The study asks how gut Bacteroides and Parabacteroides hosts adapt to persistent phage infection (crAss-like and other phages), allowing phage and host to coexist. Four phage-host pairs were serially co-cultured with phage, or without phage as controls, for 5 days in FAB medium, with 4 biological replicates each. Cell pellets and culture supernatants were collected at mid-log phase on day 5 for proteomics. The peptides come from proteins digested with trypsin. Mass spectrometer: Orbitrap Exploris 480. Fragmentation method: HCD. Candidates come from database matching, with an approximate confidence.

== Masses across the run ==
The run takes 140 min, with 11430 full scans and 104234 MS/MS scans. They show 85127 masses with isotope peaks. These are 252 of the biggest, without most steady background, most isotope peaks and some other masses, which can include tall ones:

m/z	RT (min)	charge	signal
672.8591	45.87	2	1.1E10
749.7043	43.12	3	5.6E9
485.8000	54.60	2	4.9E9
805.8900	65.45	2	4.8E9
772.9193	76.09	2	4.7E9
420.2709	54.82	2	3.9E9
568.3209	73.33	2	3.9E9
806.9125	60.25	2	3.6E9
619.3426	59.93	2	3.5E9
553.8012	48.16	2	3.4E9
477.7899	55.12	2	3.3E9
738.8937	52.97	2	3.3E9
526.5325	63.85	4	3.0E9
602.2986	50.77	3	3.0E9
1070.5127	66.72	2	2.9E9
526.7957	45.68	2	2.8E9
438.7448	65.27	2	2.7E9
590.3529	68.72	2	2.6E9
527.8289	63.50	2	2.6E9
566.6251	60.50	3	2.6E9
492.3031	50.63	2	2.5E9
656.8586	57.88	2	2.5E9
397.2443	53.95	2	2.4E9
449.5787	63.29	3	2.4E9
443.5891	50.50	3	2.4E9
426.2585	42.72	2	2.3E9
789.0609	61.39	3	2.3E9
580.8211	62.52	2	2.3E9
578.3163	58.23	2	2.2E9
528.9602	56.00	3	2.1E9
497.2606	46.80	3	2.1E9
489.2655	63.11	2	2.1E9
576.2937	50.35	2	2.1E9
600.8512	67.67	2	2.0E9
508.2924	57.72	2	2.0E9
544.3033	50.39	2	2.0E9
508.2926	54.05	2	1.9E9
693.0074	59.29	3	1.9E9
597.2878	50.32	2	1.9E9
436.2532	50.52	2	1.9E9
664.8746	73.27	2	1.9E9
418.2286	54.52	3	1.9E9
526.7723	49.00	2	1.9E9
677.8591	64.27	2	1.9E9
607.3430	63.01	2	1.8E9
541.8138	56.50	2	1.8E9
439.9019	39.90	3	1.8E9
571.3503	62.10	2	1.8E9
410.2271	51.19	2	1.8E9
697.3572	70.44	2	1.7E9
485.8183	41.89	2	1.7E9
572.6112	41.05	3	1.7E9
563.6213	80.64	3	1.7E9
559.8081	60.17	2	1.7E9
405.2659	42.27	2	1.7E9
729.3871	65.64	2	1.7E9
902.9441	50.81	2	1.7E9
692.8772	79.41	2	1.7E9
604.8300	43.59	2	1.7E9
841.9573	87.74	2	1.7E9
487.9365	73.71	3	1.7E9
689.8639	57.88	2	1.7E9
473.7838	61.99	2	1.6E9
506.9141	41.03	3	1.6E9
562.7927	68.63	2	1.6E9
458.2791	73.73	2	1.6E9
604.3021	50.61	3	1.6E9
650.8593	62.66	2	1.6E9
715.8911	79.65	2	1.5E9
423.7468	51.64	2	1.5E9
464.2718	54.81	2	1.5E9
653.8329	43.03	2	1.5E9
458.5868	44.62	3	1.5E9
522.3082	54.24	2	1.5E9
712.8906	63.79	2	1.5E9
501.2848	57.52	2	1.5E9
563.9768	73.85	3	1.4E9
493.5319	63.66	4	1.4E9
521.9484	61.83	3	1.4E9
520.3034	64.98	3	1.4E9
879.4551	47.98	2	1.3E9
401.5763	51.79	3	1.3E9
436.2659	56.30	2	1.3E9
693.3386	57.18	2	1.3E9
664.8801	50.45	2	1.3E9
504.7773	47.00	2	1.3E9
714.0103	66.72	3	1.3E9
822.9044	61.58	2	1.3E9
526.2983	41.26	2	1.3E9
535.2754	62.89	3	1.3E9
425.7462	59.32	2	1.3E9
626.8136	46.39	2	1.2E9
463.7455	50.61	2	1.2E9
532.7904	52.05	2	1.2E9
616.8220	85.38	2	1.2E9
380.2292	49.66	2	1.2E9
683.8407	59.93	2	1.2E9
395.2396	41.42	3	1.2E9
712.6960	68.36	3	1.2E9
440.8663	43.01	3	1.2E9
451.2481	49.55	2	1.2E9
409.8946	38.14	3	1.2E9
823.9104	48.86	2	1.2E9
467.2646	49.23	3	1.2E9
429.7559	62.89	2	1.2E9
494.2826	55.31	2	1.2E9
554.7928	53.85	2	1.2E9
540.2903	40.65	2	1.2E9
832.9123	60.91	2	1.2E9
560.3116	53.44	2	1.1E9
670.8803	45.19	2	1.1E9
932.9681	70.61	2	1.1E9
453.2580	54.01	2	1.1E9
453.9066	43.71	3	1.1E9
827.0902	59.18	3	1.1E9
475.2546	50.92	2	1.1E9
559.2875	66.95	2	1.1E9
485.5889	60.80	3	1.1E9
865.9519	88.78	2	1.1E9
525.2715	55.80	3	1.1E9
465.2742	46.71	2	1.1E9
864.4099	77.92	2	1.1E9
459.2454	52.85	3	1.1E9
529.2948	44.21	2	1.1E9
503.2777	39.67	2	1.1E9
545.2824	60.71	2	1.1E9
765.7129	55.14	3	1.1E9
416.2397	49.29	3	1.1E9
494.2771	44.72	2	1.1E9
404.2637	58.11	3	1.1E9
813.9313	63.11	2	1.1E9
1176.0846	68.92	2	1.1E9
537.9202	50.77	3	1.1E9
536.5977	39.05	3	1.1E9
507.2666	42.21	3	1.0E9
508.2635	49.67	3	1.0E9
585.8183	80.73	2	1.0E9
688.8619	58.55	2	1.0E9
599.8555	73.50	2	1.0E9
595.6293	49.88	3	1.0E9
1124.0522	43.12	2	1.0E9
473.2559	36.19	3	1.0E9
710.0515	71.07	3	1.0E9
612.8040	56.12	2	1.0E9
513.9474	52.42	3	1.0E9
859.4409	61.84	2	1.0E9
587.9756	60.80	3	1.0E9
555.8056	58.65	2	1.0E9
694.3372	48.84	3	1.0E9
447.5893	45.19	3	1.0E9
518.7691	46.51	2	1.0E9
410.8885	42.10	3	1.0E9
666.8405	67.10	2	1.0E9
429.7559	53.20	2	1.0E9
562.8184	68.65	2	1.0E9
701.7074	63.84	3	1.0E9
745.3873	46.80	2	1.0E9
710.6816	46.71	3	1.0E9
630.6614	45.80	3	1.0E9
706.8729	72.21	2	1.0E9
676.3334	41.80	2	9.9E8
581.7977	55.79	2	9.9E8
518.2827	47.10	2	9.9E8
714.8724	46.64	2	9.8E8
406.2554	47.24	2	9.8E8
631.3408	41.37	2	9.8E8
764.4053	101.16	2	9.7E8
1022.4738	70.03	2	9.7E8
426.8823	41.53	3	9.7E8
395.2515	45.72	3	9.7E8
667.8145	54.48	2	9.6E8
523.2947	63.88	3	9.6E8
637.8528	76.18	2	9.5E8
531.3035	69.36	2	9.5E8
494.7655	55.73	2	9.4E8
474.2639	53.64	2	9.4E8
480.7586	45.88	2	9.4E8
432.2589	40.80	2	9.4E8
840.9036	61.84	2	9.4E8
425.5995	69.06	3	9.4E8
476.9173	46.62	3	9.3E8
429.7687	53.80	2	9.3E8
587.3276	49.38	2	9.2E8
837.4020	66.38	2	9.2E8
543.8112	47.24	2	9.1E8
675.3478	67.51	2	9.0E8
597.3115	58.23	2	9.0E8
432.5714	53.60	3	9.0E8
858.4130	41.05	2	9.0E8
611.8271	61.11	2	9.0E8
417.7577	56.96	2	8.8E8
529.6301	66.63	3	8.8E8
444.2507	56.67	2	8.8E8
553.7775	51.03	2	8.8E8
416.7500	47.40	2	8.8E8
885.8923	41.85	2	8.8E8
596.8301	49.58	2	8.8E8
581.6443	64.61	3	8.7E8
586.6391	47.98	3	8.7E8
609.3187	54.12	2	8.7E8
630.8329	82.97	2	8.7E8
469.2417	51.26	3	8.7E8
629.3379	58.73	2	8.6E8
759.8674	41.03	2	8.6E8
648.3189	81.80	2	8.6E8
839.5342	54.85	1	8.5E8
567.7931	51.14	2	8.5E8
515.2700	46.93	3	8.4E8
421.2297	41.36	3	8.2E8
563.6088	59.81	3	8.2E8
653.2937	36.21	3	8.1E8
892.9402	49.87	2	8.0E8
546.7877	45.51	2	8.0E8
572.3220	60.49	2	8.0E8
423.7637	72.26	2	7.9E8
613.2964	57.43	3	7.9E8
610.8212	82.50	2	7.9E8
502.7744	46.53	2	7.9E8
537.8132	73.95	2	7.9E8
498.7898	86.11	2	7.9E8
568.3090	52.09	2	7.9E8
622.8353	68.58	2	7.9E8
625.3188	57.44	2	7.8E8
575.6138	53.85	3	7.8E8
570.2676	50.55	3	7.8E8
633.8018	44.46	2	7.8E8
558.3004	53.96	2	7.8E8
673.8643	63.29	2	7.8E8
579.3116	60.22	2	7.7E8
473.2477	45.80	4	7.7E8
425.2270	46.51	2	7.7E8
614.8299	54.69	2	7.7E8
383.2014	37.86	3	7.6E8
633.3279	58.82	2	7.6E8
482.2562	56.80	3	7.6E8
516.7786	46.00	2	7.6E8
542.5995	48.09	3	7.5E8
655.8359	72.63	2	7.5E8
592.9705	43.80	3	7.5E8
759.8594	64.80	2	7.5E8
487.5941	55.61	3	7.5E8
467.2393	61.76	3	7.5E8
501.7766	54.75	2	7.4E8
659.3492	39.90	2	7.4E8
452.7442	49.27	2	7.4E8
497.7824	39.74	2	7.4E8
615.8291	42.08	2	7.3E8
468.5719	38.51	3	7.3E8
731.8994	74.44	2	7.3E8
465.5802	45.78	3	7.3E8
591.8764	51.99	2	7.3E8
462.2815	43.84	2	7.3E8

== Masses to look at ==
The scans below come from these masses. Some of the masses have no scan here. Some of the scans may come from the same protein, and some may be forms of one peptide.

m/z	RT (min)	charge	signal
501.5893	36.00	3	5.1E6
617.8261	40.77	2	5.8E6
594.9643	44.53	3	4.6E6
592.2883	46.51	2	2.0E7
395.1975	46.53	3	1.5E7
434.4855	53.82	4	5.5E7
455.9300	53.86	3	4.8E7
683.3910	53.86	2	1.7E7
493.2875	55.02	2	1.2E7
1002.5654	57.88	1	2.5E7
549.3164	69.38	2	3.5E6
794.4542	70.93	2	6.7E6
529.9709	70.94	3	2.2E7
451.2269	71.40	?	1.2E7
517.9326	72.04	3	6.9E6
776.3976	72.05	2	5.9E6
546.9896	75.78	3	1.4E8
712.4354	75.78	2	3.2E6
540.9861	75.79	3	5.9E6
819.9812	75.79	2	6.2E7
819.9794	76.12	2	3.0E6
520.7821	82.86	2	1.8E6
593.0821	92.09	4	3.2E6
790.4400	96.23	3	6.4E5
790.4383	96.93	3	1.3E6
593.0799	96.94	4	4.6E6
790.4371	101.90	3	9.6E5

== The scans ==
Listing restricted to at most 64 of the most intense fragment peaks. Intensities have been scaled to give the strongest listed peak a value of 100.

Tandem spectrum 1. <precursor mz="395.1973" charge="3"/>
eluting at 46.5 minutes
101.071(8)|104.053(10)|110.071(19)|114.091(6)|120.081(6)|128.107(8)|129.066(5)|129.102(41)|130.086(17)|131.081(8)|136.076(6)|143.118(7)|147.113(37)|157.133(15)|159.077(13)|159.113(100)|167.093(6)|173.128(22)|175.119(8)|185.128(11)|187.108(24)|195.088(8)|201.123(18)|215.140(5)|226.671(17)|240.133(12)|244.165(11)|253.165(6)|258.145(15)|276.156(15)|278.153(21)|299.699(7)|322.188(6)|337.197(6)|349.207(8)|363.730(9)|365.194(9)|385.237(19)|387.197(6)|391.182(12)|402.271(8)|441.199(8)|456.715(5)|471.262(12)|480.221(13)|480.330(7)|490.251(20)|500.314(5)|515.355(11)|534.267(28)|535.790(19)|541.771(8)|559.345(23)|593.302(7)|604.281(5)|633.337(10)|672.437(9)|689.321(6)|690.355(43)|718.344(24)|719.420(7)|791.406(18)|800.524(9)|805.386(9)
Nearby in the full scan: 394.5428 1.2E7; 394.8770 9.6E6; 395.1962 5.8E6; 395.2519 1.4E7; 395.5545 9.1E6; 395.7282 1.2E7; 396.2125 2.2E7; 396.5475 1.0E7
Labelled peaks: y1 (147.113), y2 (278.153), y6 (718.344), y8++ (456.715), y10++ (541.771), b2 (159.077), b8 (791.406), y1-H2O (129.102), y1-NH3 (130.086), b8-H2O++ (387.197), a2 (131.081), a3 (244.165), GIGH internal (365.194), PDID internal (441.199), imm(M) (104.053), imm(H) (110.071)
First choice: TGIGHPDIDMK
Confidence in the match: secure, 99%

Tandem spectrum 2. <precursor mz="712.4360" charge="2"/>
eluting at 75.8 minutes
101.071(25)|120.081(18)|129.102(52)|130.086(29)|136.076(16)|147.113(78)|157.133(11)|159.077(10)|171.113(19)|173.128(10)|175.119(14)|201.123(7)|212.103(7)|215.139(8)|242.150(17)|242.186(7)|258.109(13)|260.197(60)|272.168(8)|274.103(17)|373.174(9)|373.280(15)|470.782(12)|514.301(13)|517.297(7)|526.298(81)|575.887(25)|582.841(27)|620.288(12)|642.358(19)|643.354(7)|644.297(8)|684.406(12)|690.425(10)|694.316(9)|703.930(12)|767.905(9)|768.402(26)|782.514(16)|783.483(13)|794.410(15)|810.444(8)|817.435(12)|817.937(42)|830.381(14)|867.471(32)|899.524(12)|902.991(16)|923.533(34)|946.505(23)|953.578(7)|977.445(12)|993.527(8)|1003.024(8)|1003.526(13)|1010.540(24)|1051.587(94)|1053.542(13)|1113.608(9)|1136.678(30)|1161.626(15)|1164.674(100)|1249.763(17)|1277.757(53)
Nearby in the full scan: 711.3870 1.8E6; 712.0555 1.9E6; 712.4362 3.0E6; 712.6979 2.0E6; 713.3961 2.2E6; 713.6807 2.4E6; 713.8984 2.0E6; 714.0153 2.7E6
Labelled peaks: y1 (147.113), y2 (260.197), y3 (373.280), y7 (782.514), y10++ (575.887), b2 (159.077), b3 (274.103), b4 (373.174), b6 (642.358), b8 (810.444), b9 (923.533), b10 (1051.587), b10++ (526.298), b11 (1164.674), b11++ (582.841), b12 (1277.757), y1-H2O (129.102), y1-NH3 (130.086), y2-H2O (242.186), b10-H2O++ (517.297), a11 (1136.678), a12 (1249.763), LQ internal (242.150), imm(Q) (101.071)
First choice: TGDVLRPALQIIK
Confidence in the match: secure, 99%

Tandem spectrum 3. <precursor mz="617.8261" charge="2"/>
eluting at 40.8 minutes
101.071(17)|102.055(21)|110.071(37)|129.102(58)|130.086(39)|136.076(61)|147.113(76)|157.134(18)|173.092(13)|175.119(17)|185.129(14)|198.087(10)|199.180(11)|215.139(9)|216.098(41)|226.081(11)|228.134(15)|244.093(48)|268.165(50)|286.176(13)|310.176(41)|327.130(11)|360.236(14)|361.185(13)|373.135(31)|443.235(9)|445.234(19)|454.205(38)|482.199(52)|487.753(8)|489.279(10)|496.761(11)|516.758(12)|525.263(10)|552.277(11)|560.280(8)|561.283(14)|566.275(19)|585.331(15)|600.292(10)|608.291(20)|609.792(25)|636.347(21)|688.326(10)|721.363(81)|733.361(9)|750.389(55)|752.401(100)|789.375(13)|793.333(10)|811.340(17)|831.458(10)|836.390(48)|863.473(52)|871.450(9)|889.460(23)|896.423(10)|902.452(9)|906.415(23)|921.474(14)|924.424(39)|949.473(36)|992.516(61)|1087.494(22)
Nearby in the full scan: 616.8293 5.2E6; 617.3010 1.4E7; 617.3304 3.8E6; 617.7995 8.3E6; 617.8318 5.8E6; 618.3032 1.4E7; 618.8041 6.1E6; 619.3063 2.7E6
Labelled peaks: y1 (147.113), y6 (721.363), y6++ (361.185), y7 (836.390), y8 (949.473), b2 (173.092), b3 (286.176), y1-H2O (129.102), y1-NH3 (130.086), b3-H2O (268.165), imm(E) (102.055), imm(H) (110.071)
First choice: ATIIDPENHPK
Confidence in the match: secure, 99%
Looks chimeric with: NEELNFEGKR, charge 2, m/z 618.30; its peaks: y1 (175.119), b2 (244.093), y3 (360.236), b3 (373.135), y4 (489.279), y5 (636.347), y6 (750.389), y7 (863.473), y8 (992.516)

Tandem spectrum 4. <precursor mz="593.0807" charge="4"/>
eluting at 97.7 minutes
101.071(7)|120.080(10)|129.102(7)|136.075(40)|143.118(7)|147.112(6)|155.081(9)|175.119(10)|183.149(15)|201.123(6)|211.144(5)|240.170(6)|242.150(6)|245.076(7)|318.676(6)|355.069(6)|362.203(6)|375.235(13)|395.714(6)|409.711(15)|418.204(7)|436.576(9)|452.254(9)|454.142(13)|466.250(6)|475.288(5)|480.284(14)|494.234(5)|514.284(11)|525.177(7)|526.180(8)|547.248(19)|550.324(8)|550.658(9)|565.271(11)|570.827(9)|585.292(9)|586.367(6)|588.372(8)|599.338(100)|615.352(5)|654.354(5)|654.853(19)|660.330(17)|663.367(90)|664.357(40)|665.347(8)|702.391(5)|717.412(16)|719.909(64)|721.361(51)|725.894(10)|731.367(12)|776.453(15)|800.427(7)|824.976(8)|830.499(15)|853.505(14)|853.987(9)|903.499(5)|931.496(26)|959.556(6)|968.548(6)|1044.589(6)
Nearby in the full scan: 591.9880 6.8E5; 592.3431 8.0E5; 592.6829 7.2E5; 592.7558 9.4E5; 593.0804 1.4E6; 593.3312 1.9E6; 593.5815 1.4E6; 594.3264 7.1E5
Labelled peaks: y1 (175.119), y3 (375.235), y7 (800.427), y9++ (514.284), y10++ (570.827), y11++ (599.338), y12++ (663.367), y13++ (719.909), y14++ (776.453), y15++ (824.976), y15+++ (550.324), b5 (494.234), b6 (565.271), b8 (721.361), b9++ (409.711), b10 (931.496), b10++ (466.250), b11 (1044.589), y12-NH3++ (654.853), a2 (143.118), a10 (903.499), GP internal (155.081), PI-CO internal (183.149), LS internal (201.123), PI internal (211.144), LQ internal (242.150), imm(Q) (101.071), y15+++ M+1 (550.658)
First choice: LGHADAVGPILQGIARPVNDLSR
Confidence in the match: secure, 99%

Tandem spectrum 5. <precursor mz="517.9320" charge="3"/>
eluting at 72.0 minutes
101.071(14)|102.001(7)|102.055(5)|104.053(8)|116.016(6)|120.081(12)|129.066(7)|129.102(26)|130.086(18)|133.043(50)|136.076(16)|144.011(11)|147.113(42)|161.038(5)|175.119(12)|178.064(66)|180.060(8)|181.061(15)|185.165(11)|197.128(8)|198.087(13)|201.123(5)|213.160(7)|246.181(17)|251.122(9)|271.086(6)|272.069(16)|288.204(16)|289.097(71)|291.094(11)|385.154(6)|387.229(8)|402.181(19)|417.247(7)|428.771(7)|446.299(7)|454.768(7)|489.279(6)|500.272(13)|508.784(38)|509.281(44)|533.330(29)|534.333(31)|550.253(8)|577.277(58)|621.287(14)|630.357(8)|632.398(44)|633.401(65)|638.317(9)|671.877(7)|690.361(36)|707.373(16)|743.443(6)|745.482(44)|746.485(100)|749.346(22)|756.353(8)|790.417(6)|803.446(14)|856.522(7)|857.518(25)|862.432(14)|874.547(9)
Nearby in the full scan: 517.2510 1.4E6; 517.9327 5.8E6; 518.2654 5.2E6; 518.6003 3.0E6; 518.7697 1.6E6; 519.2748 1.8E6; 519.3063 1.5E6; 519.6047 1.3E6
Labelled peaks: y1 (175.119), y2 (288.204), y3 (417.247), y4 (577.277), y5 (690.361), y6 (803.446), b4 (550.253), b5 (621.287), b6 (749.346), b7 (862.432), imm(Q) (101.071), imm(E) (102.055), imm(C(cam)) (133.043), imm(Y) (136.076)
First choice: KEEYAQLLC[Carbamidomethyl]ELR
Confidence in the match: secure, 99%

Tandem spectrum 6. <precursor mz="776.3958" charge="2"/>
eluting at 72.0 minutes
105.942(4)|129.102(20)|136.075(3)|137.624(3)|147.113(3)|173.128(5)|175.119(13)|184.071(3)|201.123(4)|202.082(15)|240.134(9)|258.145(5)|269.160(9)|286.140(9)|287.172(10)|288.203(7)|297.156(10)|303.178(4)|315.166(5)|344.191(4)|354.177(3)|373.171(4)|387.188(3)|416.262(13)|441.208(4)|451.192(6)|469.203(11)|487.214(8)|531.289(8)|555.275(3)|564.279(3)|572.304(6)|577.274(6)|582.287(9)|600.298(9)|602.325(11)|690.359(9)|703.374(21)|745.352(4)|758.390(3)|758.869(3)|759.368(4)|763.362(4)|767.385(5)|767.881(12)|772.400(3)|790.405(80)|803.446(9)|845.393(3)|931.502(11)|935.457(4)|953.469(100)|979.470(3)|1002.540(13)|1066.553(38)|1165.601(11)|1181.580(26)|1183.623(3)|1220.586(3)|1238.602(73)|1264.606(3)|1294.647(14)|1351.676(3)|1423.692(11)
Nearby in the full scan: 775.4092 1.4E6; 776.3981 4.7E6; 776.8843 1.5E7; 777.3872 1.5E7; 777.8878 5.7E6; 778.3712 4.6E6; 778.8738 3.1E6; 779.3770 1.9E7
Same neutral mass as scan 5, at another charge and at about the same time. The peaks in common include that scan's y1, y2, y4, y5 and y6.
Labelled peaks: y1 (175.119), y2 (288.203), y4 (577.274), y5 (690.359), y6 (803.446), y7 (931.502), y8 (1002.540), y9 (1165.601), y10 (1294.647), y11 (1423.692), b2 (258.145), b3 (387.188), b2-H2O (240.134), precursor-H2O++ (767.385), precursor-NH3++ (767.881), imm(Y) (136.075)
First choice: KEEYAQLLC[Carbamidomethyl]ELR
Confidence in the match: secure, 99%
Looks chimeric with: GGSLGDLYSTADLQR, charge 2, m/z 776.88; its peaks: b3 (202.082), y2 (303.178), b4 (315.166), y3 (416.262), b6 (487.214), y4 (531.289), b7 (600.298), y5 (602.325), y6 (703.374), b8 (763.362), y7 (790.405), y8 (953.469), y9 (1066.553), y10 (1181.580), y11 (1238.602), y12 (1351.676)

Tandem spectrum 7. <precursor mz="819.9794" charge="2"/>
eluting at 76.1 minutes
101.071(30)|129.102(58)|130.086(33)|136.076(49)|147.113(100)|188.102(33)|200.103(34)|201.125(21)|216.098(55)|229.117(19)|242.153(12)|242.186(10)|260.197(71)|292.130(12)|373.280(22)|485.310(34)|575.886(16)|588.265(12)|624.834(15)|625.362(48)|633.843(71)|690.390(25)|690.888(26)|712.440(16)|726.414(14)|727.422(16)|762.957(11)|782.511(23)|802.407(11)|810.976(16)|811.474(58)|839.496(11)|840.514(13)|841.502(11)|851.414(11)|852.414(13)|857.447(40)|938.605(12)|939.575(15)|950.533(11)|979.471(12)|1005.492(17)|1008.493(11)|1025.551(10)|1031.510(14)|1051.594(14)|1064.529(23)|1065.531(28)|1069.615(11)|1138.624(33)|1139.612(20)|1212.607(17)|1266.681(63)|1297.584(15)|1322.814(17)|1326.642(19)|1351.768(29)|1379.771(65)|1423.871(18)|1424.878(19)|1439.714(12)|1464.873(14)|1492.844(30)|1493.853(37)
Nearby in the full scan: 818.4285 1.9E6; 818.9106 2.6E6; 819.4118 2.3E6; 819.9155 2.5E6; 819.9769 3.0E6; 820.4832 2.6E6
Relative to scan 2, the neutral mass is about 215.09 Da heavier. Recurring here: scan 2's y1, y2, y3, y7 and y10++. Shifted by that mass: that scan's b4 to 588.265 (b6 here), b6 to 857.447 (b8 here), b8 to 1025.551 (b10 here), b9 to 1138.624 (b11 here), b10 to 1266.681 (b12 here).
Labelled peaks: y1 (147.113), y2 (260.197), y3 (373.280), y7 (782.511), y8 (938.605), y10++ (575.886), y12 (1322.814), y13 (1423.871), y13++ (712.440), y14++ (762.957), b2 (216.098), b6 (588.265), b8 (857.447), b10 (1025.551), b11 (1138.624), b12 (1266.681), b12++ (633.843), b13 (1379.771), b13++ (690.390), b14 (1492.844), y1-H2O (129.102), y1-NH3 (130.086), y2-H2O (242.186), b12-H2O++ (624.834), a2 (188.102), a13 (1351.768), precursor-H2O++ (810.976), precursor-NH3++ (811.474), imm(Q) (101.071), b13++ M+1 (690.888), y13 M+1 (1424.878), b14 M+1 (1493.853)
First choice: NTTGDVLRPALQIIK
Confidence in the match: secure, 99%

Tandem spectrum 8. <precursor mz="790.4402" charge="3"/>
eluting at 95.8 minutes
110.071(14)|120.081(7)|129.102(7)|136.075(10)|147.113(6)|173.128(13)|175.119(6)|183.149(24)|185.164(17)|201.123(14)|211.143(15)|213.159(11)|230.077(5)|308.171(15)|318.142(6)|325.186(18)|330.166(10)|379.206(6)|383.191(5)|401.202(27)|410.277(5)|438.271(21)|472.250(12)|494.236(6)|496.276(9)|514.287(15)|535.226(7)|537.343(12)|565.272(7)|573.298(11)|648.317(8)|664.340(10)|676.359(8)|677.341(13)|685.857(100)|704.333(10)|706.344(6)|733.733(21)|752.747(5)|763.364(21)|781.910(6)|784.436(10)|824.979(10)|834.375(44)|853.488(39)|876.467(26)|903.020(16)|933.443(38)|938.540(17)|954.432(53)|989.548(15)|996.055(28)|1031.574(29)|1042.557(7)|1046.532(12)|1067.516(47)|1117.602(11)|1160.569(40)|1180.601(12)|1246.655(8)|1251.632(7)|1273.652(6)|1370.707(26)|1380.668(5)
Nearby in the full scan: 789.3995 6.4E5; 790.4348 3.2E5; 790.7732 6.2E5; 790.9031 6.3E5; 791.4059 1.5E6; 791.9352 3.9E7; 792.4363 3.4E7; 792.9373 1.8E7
The same neutral mass as scan 4, in a different charge state, but 2 min earlier. The peaks in common include that scan's b5, b6, y1, y9++ and y15++.
Labelled peaks: y1 (175.119), y9++ (514.287), y15++ (824.979), y16++ (853.488), y17++ (903.020), y18++ (938.540), y19++ (996.055), y20++ (1031.574), y21+++ (733.733), y22+++ (752.747), b3 (308.171), b4 (379.206), b5 (494.236), b6 (565.272), b7 (664.340), y4-H2O (472.250), precursor-H2O+++ (784.436), AVGP internal (325.186), imm(H) (110.071)
First choice: LGHADAVGPILQGIARPVNDLSR
Confidence in the match: probable, 90%
Looks chimeric with: SIEAIIYSMTPAER, charge 2, m/z 790.90; its peaks: b2 (201.123), b3 (330.166), b4 (401.202), y5 (573.298), y8 (954.432), y9 (1067.516), y10 (1180.601), y11 (1251.632)

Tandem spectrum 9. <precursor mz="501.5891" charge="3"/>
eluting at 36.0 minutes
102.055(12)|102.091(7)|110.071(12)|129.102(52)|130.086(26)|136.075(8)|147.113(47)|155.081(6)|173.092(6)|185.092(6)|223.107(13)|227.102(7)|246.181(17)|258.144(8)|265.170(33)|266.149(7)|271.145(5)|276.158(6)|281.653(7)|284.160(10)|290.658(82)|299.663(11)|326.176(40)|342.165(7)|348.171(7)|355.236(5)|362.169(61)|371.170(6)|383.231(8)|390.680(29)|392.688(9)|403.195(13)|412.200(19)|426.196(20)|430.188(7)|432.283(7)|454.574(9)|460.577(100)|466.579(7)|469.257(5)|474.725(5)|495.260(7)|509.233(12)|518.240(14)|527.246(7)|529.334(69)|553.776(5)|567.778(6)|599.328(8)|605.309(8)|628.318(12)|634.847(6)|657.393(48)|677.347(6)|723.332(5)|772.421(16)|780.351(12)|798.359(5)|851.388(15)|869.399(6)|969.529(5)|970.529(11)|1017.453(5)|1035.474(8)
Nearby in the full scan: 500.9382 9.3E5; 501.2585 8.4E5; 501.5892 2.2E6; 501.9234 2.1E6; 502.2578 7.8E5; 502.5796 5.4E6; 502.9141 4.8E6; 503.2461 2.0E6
Labelled peaks: y1 (147.113), y2 (276.158), y5 (605.309), b6++ (342.165), b7++ (392.688), y1-H2O (129.102), y1-NH3 (130.086), y2-H2O (258.144), precursor-H2O+++ (495.260), imm(E) (102.055), imm(H) (110.071)
First choice: RTSSHNTLTLDEK picked at isotope +1
Confidence in the match: favoured, 70%

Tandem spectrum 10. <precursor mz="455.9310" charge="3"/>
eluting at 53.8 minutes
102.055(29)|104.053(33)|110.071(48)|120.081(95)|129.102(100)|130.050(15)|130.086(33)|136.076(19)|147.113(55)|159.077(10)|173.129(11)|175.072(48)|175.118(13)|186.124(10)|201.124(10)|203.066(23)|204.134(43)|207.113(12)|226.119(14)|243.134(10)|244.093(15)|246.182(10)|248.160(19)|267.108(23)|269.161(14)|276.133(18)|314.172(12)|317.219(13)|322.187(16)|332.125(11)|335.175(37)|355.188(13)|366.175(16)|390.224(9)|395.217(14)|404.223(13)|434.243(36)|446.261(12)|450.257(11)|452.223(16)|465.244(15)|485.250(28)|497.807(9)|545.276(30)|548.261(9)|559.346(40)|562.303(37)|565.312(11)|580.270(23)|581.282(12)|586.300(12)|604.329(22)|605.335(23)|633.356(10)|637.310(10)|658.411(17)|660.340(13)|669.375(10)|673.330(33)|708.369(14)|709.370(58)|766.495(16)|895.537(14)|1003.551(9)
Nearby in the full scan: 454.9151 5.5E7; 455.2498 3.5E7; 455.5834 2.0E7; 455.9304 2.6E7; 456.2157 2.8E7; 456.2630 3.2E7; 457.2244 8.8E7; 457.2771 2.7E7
Labelled peaks: y1 (147.113), y2 (246.182), y3 (317.219), y4 (446.261), y5 (559.346), y6 (658.411), b2 (267.108), b3 (366.175), b4 (465.244), b5 (580.270), b6 (708.369), b7++ (404.223), y1-H2O (129.102), y1-NH3 (130.086), b7-H2O++ (395.217), precursor-NH3+++ (450.257), VVD internal (314.172), imm(E) (102.055), imm(H) (110.071)
First choice: HEVVDKVIEAVK
Confidence in the match: secure, 99%
Looks chimeric with: SIHNLESTYFR, charge 3, m/z 456.23; its peaks: y1 (175.118), b2 (201.124), y2 (322.187), b4 (452.223), y3 (485.250), b5 (565.312), y4 (586.300), y5 (673.330)

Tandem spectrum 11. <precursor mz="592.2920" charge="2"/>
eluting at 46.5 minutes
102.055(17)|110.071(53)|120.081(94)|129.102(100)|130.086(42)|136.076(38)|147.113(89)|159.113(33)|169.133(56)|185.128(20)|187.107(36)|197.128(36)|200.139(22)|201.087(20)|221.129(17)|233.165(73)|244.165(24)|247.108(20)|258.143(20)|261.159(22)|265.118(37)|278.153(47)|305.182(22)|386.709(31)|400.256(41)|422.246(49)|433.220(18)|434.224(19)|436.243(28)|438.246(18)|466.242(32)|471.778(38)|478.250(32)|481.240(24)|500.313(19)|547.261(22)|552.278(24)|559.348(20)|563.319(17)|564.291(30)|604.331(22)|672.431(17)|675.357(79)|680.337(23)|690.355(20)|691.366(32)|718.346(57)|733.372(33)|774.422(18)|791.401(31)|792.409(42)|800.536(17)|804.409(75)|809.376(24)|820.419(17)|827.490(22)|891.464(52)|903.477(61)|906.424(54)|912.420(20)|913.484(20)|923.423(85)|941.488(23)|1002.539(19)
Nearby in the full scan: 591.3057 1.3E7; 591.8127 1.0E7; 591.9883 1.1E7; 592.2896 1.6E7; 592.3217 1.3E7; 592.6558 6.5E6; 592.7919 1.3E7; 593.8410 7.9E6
Same neutral mass as scan 1, at another charge and at about the same time. Shared peaks include that scan's b8, y1, y2 and y6.
Labelled peaks: y1 (147.113), y2 (278.153), y6 (718.346), y8 (912.420), b5 (466.242), b8 (791.401), b9 (906.424), y1-H2O (129.102), y1-NH3 (130.086), a3 (244.165), a5 (438.246), imm(H) (110.071)
First choice: TGIGHPDIDMK
Confidence in the match: probable, 90%
Alternatives: FLNEQAGGYGK, outside chance, 5%
The evidence is split between these peptides.
Looks chimeric with: RFENKPVVAEAVESAK, charge 3, m/z 591.99; its peaks: y3 (305.182), b3 (433.220), y4 (434.224), b4 (547.261), y6 (604.331), b5 (675.357), y7 (733.372), y8 (804.409), y9 (903.477), y10 (1002.539)

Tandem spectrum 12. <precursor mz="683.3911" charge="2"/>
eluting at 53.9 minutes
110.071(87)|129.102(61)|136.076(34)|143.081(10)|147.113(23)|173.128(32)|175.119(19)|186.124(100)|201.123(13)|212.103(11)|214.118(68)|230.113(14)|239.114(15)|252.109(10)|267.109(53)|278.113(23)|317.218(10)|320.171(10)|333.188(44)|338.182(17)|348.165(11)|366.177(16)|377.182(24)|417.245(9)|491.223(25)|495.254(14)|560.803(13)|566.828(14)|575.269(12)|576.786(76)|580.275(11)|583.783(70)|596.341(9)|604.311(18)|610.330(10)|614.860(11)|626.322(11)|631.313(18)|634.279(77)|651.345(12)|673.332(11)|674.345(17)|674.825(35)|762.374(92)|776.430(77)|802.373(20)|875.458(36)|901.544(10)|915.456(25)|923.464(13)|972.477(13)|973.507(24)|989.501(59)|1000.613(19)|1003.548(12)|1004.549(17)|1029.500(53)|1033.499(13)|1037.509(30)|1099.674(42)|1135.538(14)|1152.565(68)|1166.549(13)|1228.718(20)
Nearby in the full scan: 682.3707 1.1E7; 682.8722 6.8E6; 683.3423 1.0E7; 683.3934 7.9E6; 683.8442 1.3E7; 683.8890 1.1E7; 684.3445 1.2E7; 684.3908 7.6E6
Same neutral mass as scan 10, at another charge and at about the same time. Recurring here: that scan's b2, b3, b5, y1 and y3.
Labelled peaks: y1 (147.113), y3 (317.218), y8 (901.544), y9 (1000.613), y10 (1099.674), y11 (1228.718), y11++ (614.860), b2 (267.109), b3 (366.177), b5 (580.275), b10++ (560.803), y1-H2O (129.102), b3-H2O (348.165), a2 (239.114), a3 (338.182), imm(H) (110.071)
First choice: HEVVDKVIEAVK
Confidence in the match: secure, 99%

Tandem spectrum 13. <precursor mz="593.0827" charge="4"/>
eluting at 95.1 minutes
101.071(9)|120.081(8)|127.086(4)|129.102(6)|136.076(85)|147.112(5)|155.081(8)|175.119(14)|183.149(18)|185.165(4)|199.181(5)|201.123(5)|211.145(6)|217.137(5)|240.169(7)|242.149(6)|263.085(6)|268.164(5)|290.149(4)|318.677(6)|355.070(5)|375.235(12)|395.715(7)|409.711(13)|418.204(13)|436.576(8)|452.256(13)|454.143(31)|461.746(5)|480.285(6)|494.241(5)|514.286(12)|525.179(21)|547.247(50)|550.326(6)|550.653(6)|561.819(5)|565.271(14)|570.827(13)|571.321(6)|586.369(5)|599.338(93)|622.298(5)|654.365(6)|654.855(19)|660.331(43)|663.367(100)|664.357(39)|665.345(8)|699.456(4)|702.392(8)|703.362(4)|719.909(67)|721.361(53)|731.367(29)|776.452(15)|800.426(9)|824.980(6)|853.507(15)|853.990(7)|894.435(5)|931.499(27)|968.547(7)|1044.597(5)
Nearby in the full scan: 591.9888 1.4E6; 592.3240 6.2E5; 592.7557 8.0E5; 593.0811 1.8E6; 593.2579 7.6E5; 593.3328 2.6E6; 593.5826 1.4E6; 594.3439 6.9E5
Same neutral mass as scan 8, in a different charge state. Recurring here: that scan's b5, b6, y1, y9++ and y15++.
Labelled peaks: y1 (175.119), y3 (375.235), y7 (800.426), y9++ (514.286), y10++ (570.827), y11++ (599.338), y12++ (663.367), y13++ (719.909), y14++ (776.452), y15++ (824.980), y15+++ (550.326), b5 (494.241), b6 (565.271), b8 (721.361), b9++ (409.711), b10 (931.499), y10-H2O++ (561.819), y12-H2O++ (654.365), y12-NH3++ (654.855), GP-CO internal (127.086), GP internal (155.081), PI-CO internal (183.149), LS internal (201.123), PI internal (211.145), LQ internal (242.149), GPI internal (268.164), imm(Q) (101.071)
First choice: LGHADAVGPILQGIARPVNDLSR
Confidence in the match: secure, 99%

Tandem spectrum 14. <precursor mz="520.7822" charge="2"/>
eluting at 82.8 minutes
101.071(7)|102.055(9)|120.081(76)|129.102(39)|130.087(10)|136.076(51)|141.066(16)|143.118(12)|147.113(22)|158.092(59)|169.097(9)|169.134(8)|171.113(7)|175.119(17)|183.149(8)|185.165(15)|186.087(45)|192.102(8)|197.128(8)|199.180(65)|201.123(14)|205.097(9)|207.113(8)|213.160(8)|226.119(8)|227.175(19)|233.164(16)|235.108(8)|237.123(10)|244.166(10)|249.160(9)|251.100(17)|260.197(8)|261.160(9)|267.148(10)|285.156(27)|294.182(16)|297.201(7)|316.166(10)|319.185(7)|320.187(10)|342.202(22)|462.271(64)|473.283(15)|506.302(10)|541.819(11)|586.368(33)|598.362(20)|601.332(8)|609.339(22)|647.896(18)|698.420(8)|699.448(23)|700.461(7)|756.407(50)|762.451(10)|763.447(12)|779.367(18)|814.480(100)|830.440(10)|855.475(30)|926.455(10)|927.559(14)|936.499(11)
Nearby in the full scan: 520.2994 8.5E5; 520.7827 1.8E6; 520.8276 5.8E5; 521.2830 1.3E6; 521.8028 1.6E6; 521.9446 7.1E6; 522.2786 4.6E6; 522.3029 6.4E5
Labelled peaks: y1 (147.113), y2 (294.182), y4 (462.271), y5 (609.339), y6 (756.407), y7 (855.475), b2 (186.087), b3 (285.156), y1-H2O (129.102), y1-NH3 (130.087), b3-H2O (267.148), a2 (158.092), FPA internal (316.166), imm(F) (120.081)
First choice: NAVFFPAFK
Confidence in the match: secure, 99%
Looks chimeric with: IIDILLNAR, charge 2, m/z 520.83; its peaks: y1 (175.119), b2 (227.175), b3 (342.202), y4 (473.283), y5 (586.368), y6 (699.448), y7 (814.480), y8 (927.559)

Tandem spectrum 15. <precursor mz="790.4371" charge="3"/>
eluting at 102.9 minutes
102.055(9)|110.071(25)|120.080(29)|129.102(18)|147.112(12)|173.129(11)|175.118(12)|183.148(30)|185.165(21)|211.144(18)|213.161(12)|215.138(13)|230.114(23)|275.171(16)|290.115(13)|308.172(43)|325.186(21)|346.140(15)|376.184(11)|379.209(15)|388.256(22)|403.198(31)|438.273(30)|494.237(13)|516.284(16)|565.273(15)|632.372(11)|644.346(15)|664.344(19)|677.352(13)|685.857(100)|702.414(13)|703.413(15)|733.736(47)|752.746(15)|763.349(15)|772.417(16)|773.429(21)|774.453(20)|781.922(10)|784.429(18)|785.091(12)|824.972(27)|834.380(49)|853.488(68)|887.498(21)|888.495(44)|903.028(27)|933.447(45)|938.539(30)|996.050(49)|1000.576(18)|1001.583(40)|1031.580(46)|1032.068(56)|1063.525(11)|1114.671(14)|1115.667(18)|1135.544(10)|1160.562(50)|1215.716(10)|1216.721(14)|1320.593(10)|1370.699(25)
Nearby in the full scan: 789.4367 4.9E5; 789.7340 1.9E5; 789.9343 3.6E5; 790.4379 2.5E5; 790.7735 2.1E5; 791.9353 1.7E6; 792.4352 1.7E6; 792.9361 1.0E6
Same neutral mass as scan 4, at another charge, but 5 min later. Shared peaks include scan 4's b5, b6, y1 and y15++.
Labelled peaks: y1 (175.118), y15++ (824.972), y16++ (853.488), y17++ (903.028), y18++ (938.539), y19++ (996.050), y20++ (1031.580), y21+++ (733.736), y22+++ (752.746), b3 (308.172), b4 (379.209), b5 (494.237), b6 (565.273), b7 (664.344), precursor-H2O+++ (784.429), AVGP internal (325.186), imm(H) (110.071)
First choice: LGHADAVGPILQGIARPVNDLSR
Confidence in the match: probable, 90%

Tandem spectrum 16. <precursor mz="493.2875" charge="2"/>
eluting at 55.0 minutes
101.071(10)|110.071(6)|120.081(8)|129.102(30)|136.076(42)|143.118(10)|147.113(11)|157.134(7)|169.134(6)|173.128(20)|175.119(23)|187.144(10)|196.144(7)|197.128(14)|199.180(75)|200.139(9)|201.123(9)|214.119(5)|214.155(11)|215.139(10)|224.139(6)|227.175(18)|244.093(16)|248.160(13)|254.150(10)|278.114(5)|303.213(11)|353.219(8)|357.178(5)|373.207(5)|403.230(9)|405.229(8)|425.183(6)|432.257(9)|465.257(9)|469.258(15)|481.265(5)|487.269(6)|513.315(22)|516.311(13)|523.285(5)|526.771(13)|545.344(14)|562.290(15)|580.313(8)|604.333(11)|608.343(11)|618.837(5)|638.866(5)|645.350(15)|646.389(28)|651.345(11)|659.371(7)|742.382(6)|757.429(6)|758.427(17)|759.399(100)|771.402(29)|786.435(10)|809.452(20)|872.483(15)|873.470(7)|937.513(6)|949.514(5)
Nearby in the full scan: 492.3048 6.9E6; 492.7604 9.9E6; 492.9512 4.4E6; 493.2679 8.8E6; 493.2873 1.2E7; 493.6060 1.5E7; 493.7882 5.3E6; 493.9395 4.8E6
Labelled peaks: y1 (175.119), y3 (403.230), y4 (516.311), y5 (645.350), y6 (759.399), y7 (872.483), b2 (227.175), a2 (199.180), INE internal (357.178)
First choice: LINEIVER
Confidence in the match: secure, 99%

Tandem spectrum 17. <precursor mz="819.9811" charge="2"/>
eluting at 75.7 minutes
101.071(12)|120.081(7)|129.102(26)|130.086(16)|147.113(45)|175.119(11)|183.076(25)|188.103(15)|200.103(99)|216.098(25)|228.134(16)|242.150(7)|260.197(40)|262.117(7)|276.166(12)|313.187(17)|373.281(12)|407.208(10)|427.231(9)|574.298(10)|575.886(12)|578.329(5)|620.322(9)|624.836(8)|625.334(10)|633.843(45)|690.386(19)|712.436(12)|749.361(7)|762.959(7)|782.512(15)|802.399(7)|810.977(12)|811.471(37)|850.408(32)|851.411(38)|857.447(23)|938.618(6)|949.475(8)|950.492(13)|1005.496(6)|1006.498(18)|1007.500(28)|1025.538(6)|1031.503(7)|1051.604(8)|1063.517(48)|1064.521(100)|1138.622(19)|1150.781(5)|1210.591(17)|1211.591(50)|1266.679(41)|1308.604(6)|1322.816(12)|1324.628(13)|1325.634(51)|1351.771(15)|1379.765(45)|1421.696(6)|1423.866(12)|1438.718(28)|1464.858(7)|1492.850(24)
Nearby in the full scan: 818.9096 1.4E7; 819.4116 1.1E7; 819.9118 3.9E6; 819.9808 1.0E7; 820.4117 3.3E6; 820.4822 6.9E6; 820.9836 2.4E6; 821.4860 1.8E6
Same precursor as scan 7 and at about the same time. Recurring here: that scan's y3, y7, y8, y10++, y12, y13, y13++ and y14++.
Labelled peaks: y1 (147.113), y2 (260.197), y3 (373.281), y7 (782.512), y8 (938.618), y10++ (575.886), y12 (1322.816), y13 (1423.866), y13++ (712.436), y14++ (762.959), b2 (216.098), b8 (857.447), b10 (1025.538), b11 (1138.622), b12 (1266.679), b12++ (633.843), b13 (1379.765), b13++ (690.386), b14 (1492.850), y1-H2O (129.102), y1-NH3 (130.086), b12-H2O++ (624.836), b12-NH3++ (625.334), a2 (188.103), a13 (1351.771), a14 (1464.858), precursor-H2O++ (810.977), precursor-NH3++ (811.471), imm(Q) (101.071)
First choice: NTTGDVLRPALQIIK
Confidence in the match: secure, 99%
Looks chimeric with: AQLNFGGVTENVMTR, charge 2, m/z 818.91; its peaks: y1 (175.119), b2 (200.103), y2 (276.166), b3 (313.187), y3 (407.208), b4 (427.231), b5 (574.298), y5 (620.322), y6 (749.361), y7 (850.408), y8 (949.475), y9 (1006.498), y10 (1063.517), y11 (1210.591), y12 (1324.628)

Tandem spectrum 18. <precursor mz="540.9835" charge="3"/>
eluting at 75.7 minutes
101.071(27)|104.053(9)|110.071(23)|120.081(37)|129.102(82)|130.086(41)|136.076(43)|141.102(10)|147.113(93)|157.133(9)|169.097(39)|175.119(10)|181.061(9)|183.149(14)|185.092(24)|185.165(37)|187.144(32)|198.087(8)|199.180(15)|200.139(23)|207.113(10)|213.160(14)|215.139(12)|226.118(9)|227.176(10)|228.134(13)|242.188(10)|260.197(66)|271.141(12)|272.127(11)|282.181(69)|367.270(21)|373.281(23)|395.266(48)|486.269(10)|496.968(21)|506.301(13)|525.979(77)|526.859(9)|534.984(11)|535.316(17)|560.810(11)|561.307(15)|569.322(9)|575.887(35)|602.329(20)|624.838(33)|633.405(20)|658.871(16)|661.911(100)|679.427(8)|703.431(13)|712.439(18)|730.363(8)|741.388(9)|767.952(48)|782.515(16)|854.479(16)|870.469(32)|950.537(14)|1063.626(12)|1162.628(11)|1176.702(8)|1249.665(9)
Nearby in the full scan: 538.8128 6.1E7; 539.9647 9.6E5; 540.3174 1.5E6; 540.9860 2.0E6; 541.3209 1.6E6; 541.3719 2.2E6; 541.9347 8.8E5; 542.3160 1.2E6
Against scan 7, the neutral mass is about 18.02 Da lighter. Recurring here: that scan's y1, y2, y3, y7, y10++ and y13++. Shifted by that mass, divided by the ion's charge: that scan's b2 to 198.087, b12++ to 624.838.
Labelled peaks: y1 (147.113), y2 (260.197), y3 (373.281), y3++ (187.144), y7 (782.515), y10++ (575.887), y11++ (633.405), y12++ (661.911), y13++ (712.439), b2 (198.087), b11++ (560.810), b12++ (624.838), y1-H2O (129.102), y1-NH3 (130.086), y2-H2O (242.188), y13-H2O++ (703.431), b2-NH3 (181.061), a3 (271.141), precursor-H2O+++ (534.984), precursor-NH3+++ (535.316), GDV internal (272.127), PAL internal (282.181), imm(Q) (101.071)
First choice: NT[Dehydrated]TGDVLRPALQIIK
Confidence in the match: favoured, 70%
Alternatives: NTT[Dehydrated]GDVLRPALQIIK, outside chance, 20%
The site of the modification is ambiguous.

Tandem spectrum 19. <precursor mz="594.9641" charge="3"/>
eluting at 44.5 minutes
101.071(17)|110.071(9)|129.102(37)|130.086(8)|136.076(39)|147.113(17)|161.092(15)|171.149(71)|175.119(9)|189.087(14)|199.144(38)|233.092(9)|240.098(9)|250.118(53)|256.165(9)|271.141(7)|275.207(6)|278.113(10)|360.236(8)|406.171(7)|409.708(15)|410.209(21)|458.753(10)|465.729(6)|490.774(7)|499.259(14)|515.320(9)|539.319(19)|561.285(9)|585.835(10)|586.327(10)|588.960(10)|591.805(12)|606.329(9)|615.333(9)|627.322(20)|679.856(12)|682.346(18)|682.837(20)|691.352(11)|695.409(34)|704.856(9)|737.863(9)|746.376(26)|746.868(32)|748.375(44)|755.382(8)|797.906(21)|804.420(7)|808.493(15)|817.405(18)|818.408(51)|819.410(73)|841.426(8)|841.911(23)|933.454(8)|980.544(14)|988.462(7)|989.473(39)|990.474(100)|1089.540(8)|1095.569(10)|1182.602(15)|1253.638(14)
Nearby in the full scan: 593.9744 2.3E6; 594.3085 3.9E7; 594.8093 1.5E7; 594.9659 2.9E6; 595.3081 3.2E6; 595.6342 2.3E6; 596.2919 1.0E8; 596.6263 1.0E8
Labelled peaks: y1 (175.119), y7 (804.420), y12++ (704.856), y13++ (748.375), y14++ (797.906), y15++ (841.426), y15+++ (561.285), b2 (189.087), a2 (161.092), precursor-H2O+++ (588.960)
First choice: TSVSFDVDKKDSEAVR
Confidence in the match: probable, 90%

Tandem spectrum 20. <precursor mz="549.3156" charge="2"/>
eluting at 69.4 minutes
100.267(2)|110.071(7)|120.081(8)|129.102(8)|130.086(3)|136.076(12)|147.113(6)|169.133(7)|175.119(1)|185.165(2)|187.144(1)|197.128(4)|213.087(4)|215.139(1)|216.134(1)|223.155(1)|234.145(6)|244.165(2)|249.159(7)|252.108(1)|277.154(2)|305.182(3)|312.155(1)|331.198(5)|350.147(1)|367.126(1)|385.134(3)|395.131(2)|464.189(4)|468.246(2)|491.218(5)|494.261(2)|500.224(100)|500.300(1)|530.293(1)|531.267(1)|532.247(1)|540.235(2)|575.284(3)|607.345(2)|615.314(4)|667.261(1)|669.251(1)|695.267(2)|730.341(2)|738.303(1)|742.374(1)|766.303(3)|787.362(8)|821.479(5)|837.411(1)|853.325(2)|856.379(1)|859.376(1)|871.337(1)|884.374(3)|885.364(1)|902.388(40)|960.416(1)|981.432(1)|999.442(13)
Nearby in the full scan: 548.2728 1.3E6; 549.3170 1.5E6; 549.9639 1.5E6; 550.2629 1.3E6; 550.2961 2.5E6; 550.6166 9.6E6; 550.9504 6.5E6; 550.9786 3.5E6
Labelled peaks: y1 (147.113), y2 (234.145), y3 (331.198), y4 (494.261), y5 (607.345), y7 (821.479), b2 (277.154), y1-H2O (129.102), y1-NH3 (130.086), y2-H2O (216.134), a2 (249.159), imm(Y) (136.076)
First choice: YITIIYPSK
Confidence in the match: secure, 99%

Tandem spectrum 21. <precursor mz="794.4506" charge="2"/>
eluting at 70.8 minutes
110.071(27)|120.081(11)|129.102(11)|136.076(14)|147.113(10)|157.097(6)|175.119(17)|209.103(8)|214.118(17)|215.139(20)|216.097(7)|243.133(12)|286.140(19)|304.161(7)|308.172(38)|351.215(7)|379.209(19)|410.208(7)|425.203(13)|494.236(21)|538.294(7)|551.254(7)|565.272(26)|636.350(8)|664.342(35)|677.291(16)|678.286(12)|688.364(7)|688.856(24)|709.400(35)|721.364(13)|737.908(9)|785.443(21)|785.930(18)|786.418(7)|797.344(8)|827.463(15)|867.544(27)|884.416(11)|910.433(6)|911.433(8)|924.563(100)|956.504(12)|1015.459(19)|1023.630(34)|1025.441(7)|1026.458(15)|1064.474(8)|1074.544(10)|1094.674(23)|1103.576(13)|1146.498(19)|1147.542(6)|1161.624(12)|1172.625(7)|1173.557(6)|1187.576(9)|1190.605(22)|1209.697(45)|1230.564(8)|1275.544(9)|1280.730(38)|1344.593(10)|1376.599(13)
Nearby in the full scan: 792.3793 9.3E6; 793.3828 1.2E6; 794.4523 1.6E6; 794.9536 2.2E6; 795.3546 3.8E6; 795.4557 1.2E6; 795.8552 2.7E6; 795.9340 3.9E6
Compared with scan 15, this peptide measures about 781.40 Da lighter. Recurring here: that scan's b3, b4, b5, b6, b7 and y1.
Labelled peaks: y1 (175.119), y8 (867.544), y9 (924.563), y10 (1023.630), y11 (1094.674), y12 (1209.697), y13 (1280.730), y14++ (709.400), y15++ (737.908), b3 (308.172), b4 (379.209), b5 (494.236), b6 (565.272), b7 (664.342), b8 (721.364), a4 (351.215), a7 (636.350), precursor-H2O++ (785.443), VG-CO internal (129.102), VG internal (157.097), HA internal (209.103), DAV internal (286.140), imm(H) (110.071)
First choice: LGHADAVGPILQGIAR
Confidence in the match: secure, 99%

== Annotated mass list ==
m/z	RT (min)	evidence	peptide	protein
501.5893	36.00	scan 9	RTSSHNTLTLDEK picked at isotope +1 (uncertain)	Heparinase (A0AAQ0LL67), if the peptide is right
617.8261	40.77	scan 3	ATIIDPENHPK	pta
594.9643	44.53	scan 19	TSVSFDVDKKDSEAVR	Heparinase (A0AAQ0LL67)
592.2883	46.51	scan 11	TGIGHPDIDMK	Heparinase (A0AAQ0LL67)
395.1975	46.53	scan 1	TGIGHPDIDMK	Heparinase (A0AAQ0LL67)
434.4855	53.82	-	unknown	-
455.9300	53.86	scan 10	HEVVDKVIEAVK	pta
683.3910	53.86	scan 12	HEVVDKVIEAVK	pta
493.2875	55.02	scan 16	LINEIVER	pta
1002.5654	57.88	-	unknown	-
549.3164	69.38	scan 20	YITIIYPSK	Heparinase (A0AAQ0LL67)
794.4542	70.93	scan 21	LGHADAVGPILQGIAR	pta
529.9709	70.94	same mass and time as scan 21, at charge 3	LGHADAVGPILQGIAR	pta
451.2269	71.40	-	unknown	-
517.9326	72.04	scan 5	KEEYAQLLC[Carbamidomethyl]ELR	pta
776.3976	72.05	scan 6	KEEYAQLLC[Carbamidomethyl]ELR	pta
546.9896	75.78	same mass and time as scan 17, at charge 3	NTTGDVLRPALQIIK	pta
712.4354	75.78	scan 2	TGDVLRPALQIIK	pta
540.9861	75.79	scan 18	NT[Dehydrated]TGDVLRPALQIIK (site uncertain)	pta
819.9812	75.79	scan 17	NTTGDVLRPALQIIK	pta
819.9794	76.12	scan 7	NTTGDVLRPALQIIK	pta
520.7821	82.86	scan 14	NAVFFPAFK	Heparinase (A0AAQ0LL67)
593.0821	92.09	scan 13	LGHADAVGPILQGIARPVNDLSR	pta
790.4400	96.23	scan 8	LGHADAVGPILQGIARPVNDLSR	pta
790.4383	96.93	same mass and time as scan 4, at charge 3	LGHADAVGPILQGIARPVNDLSR	pta
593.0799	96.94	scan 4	LGHADAVGPILQGIARPVNDLSR	pta
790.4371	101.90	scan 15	LGHADAVGPILQGIARPVNDLSR	pta

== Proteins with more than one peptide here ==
- Scans 1, 11, 14, 19 and 20: 4 peptides of Heparinase (DWX27_15455, A0AAQ0LL67, Bacteroides intestinalis). These scans cover residues 66-76 and 602-635 of its 665 residues. Scan 9 may belong here too.
- Scans 2, 3, 4, 5, 6, 7, 8, 10, 12, 13, 15, 16, 17, 18 and 21: 8 peptides of Phosphate acetyltransferase (pta, A0A3E4KWR0, Bacteroides intestinalis). These scans cover residues 4-11, 68-90, 129-143, 220-231 and 291-313 of its 336 residues.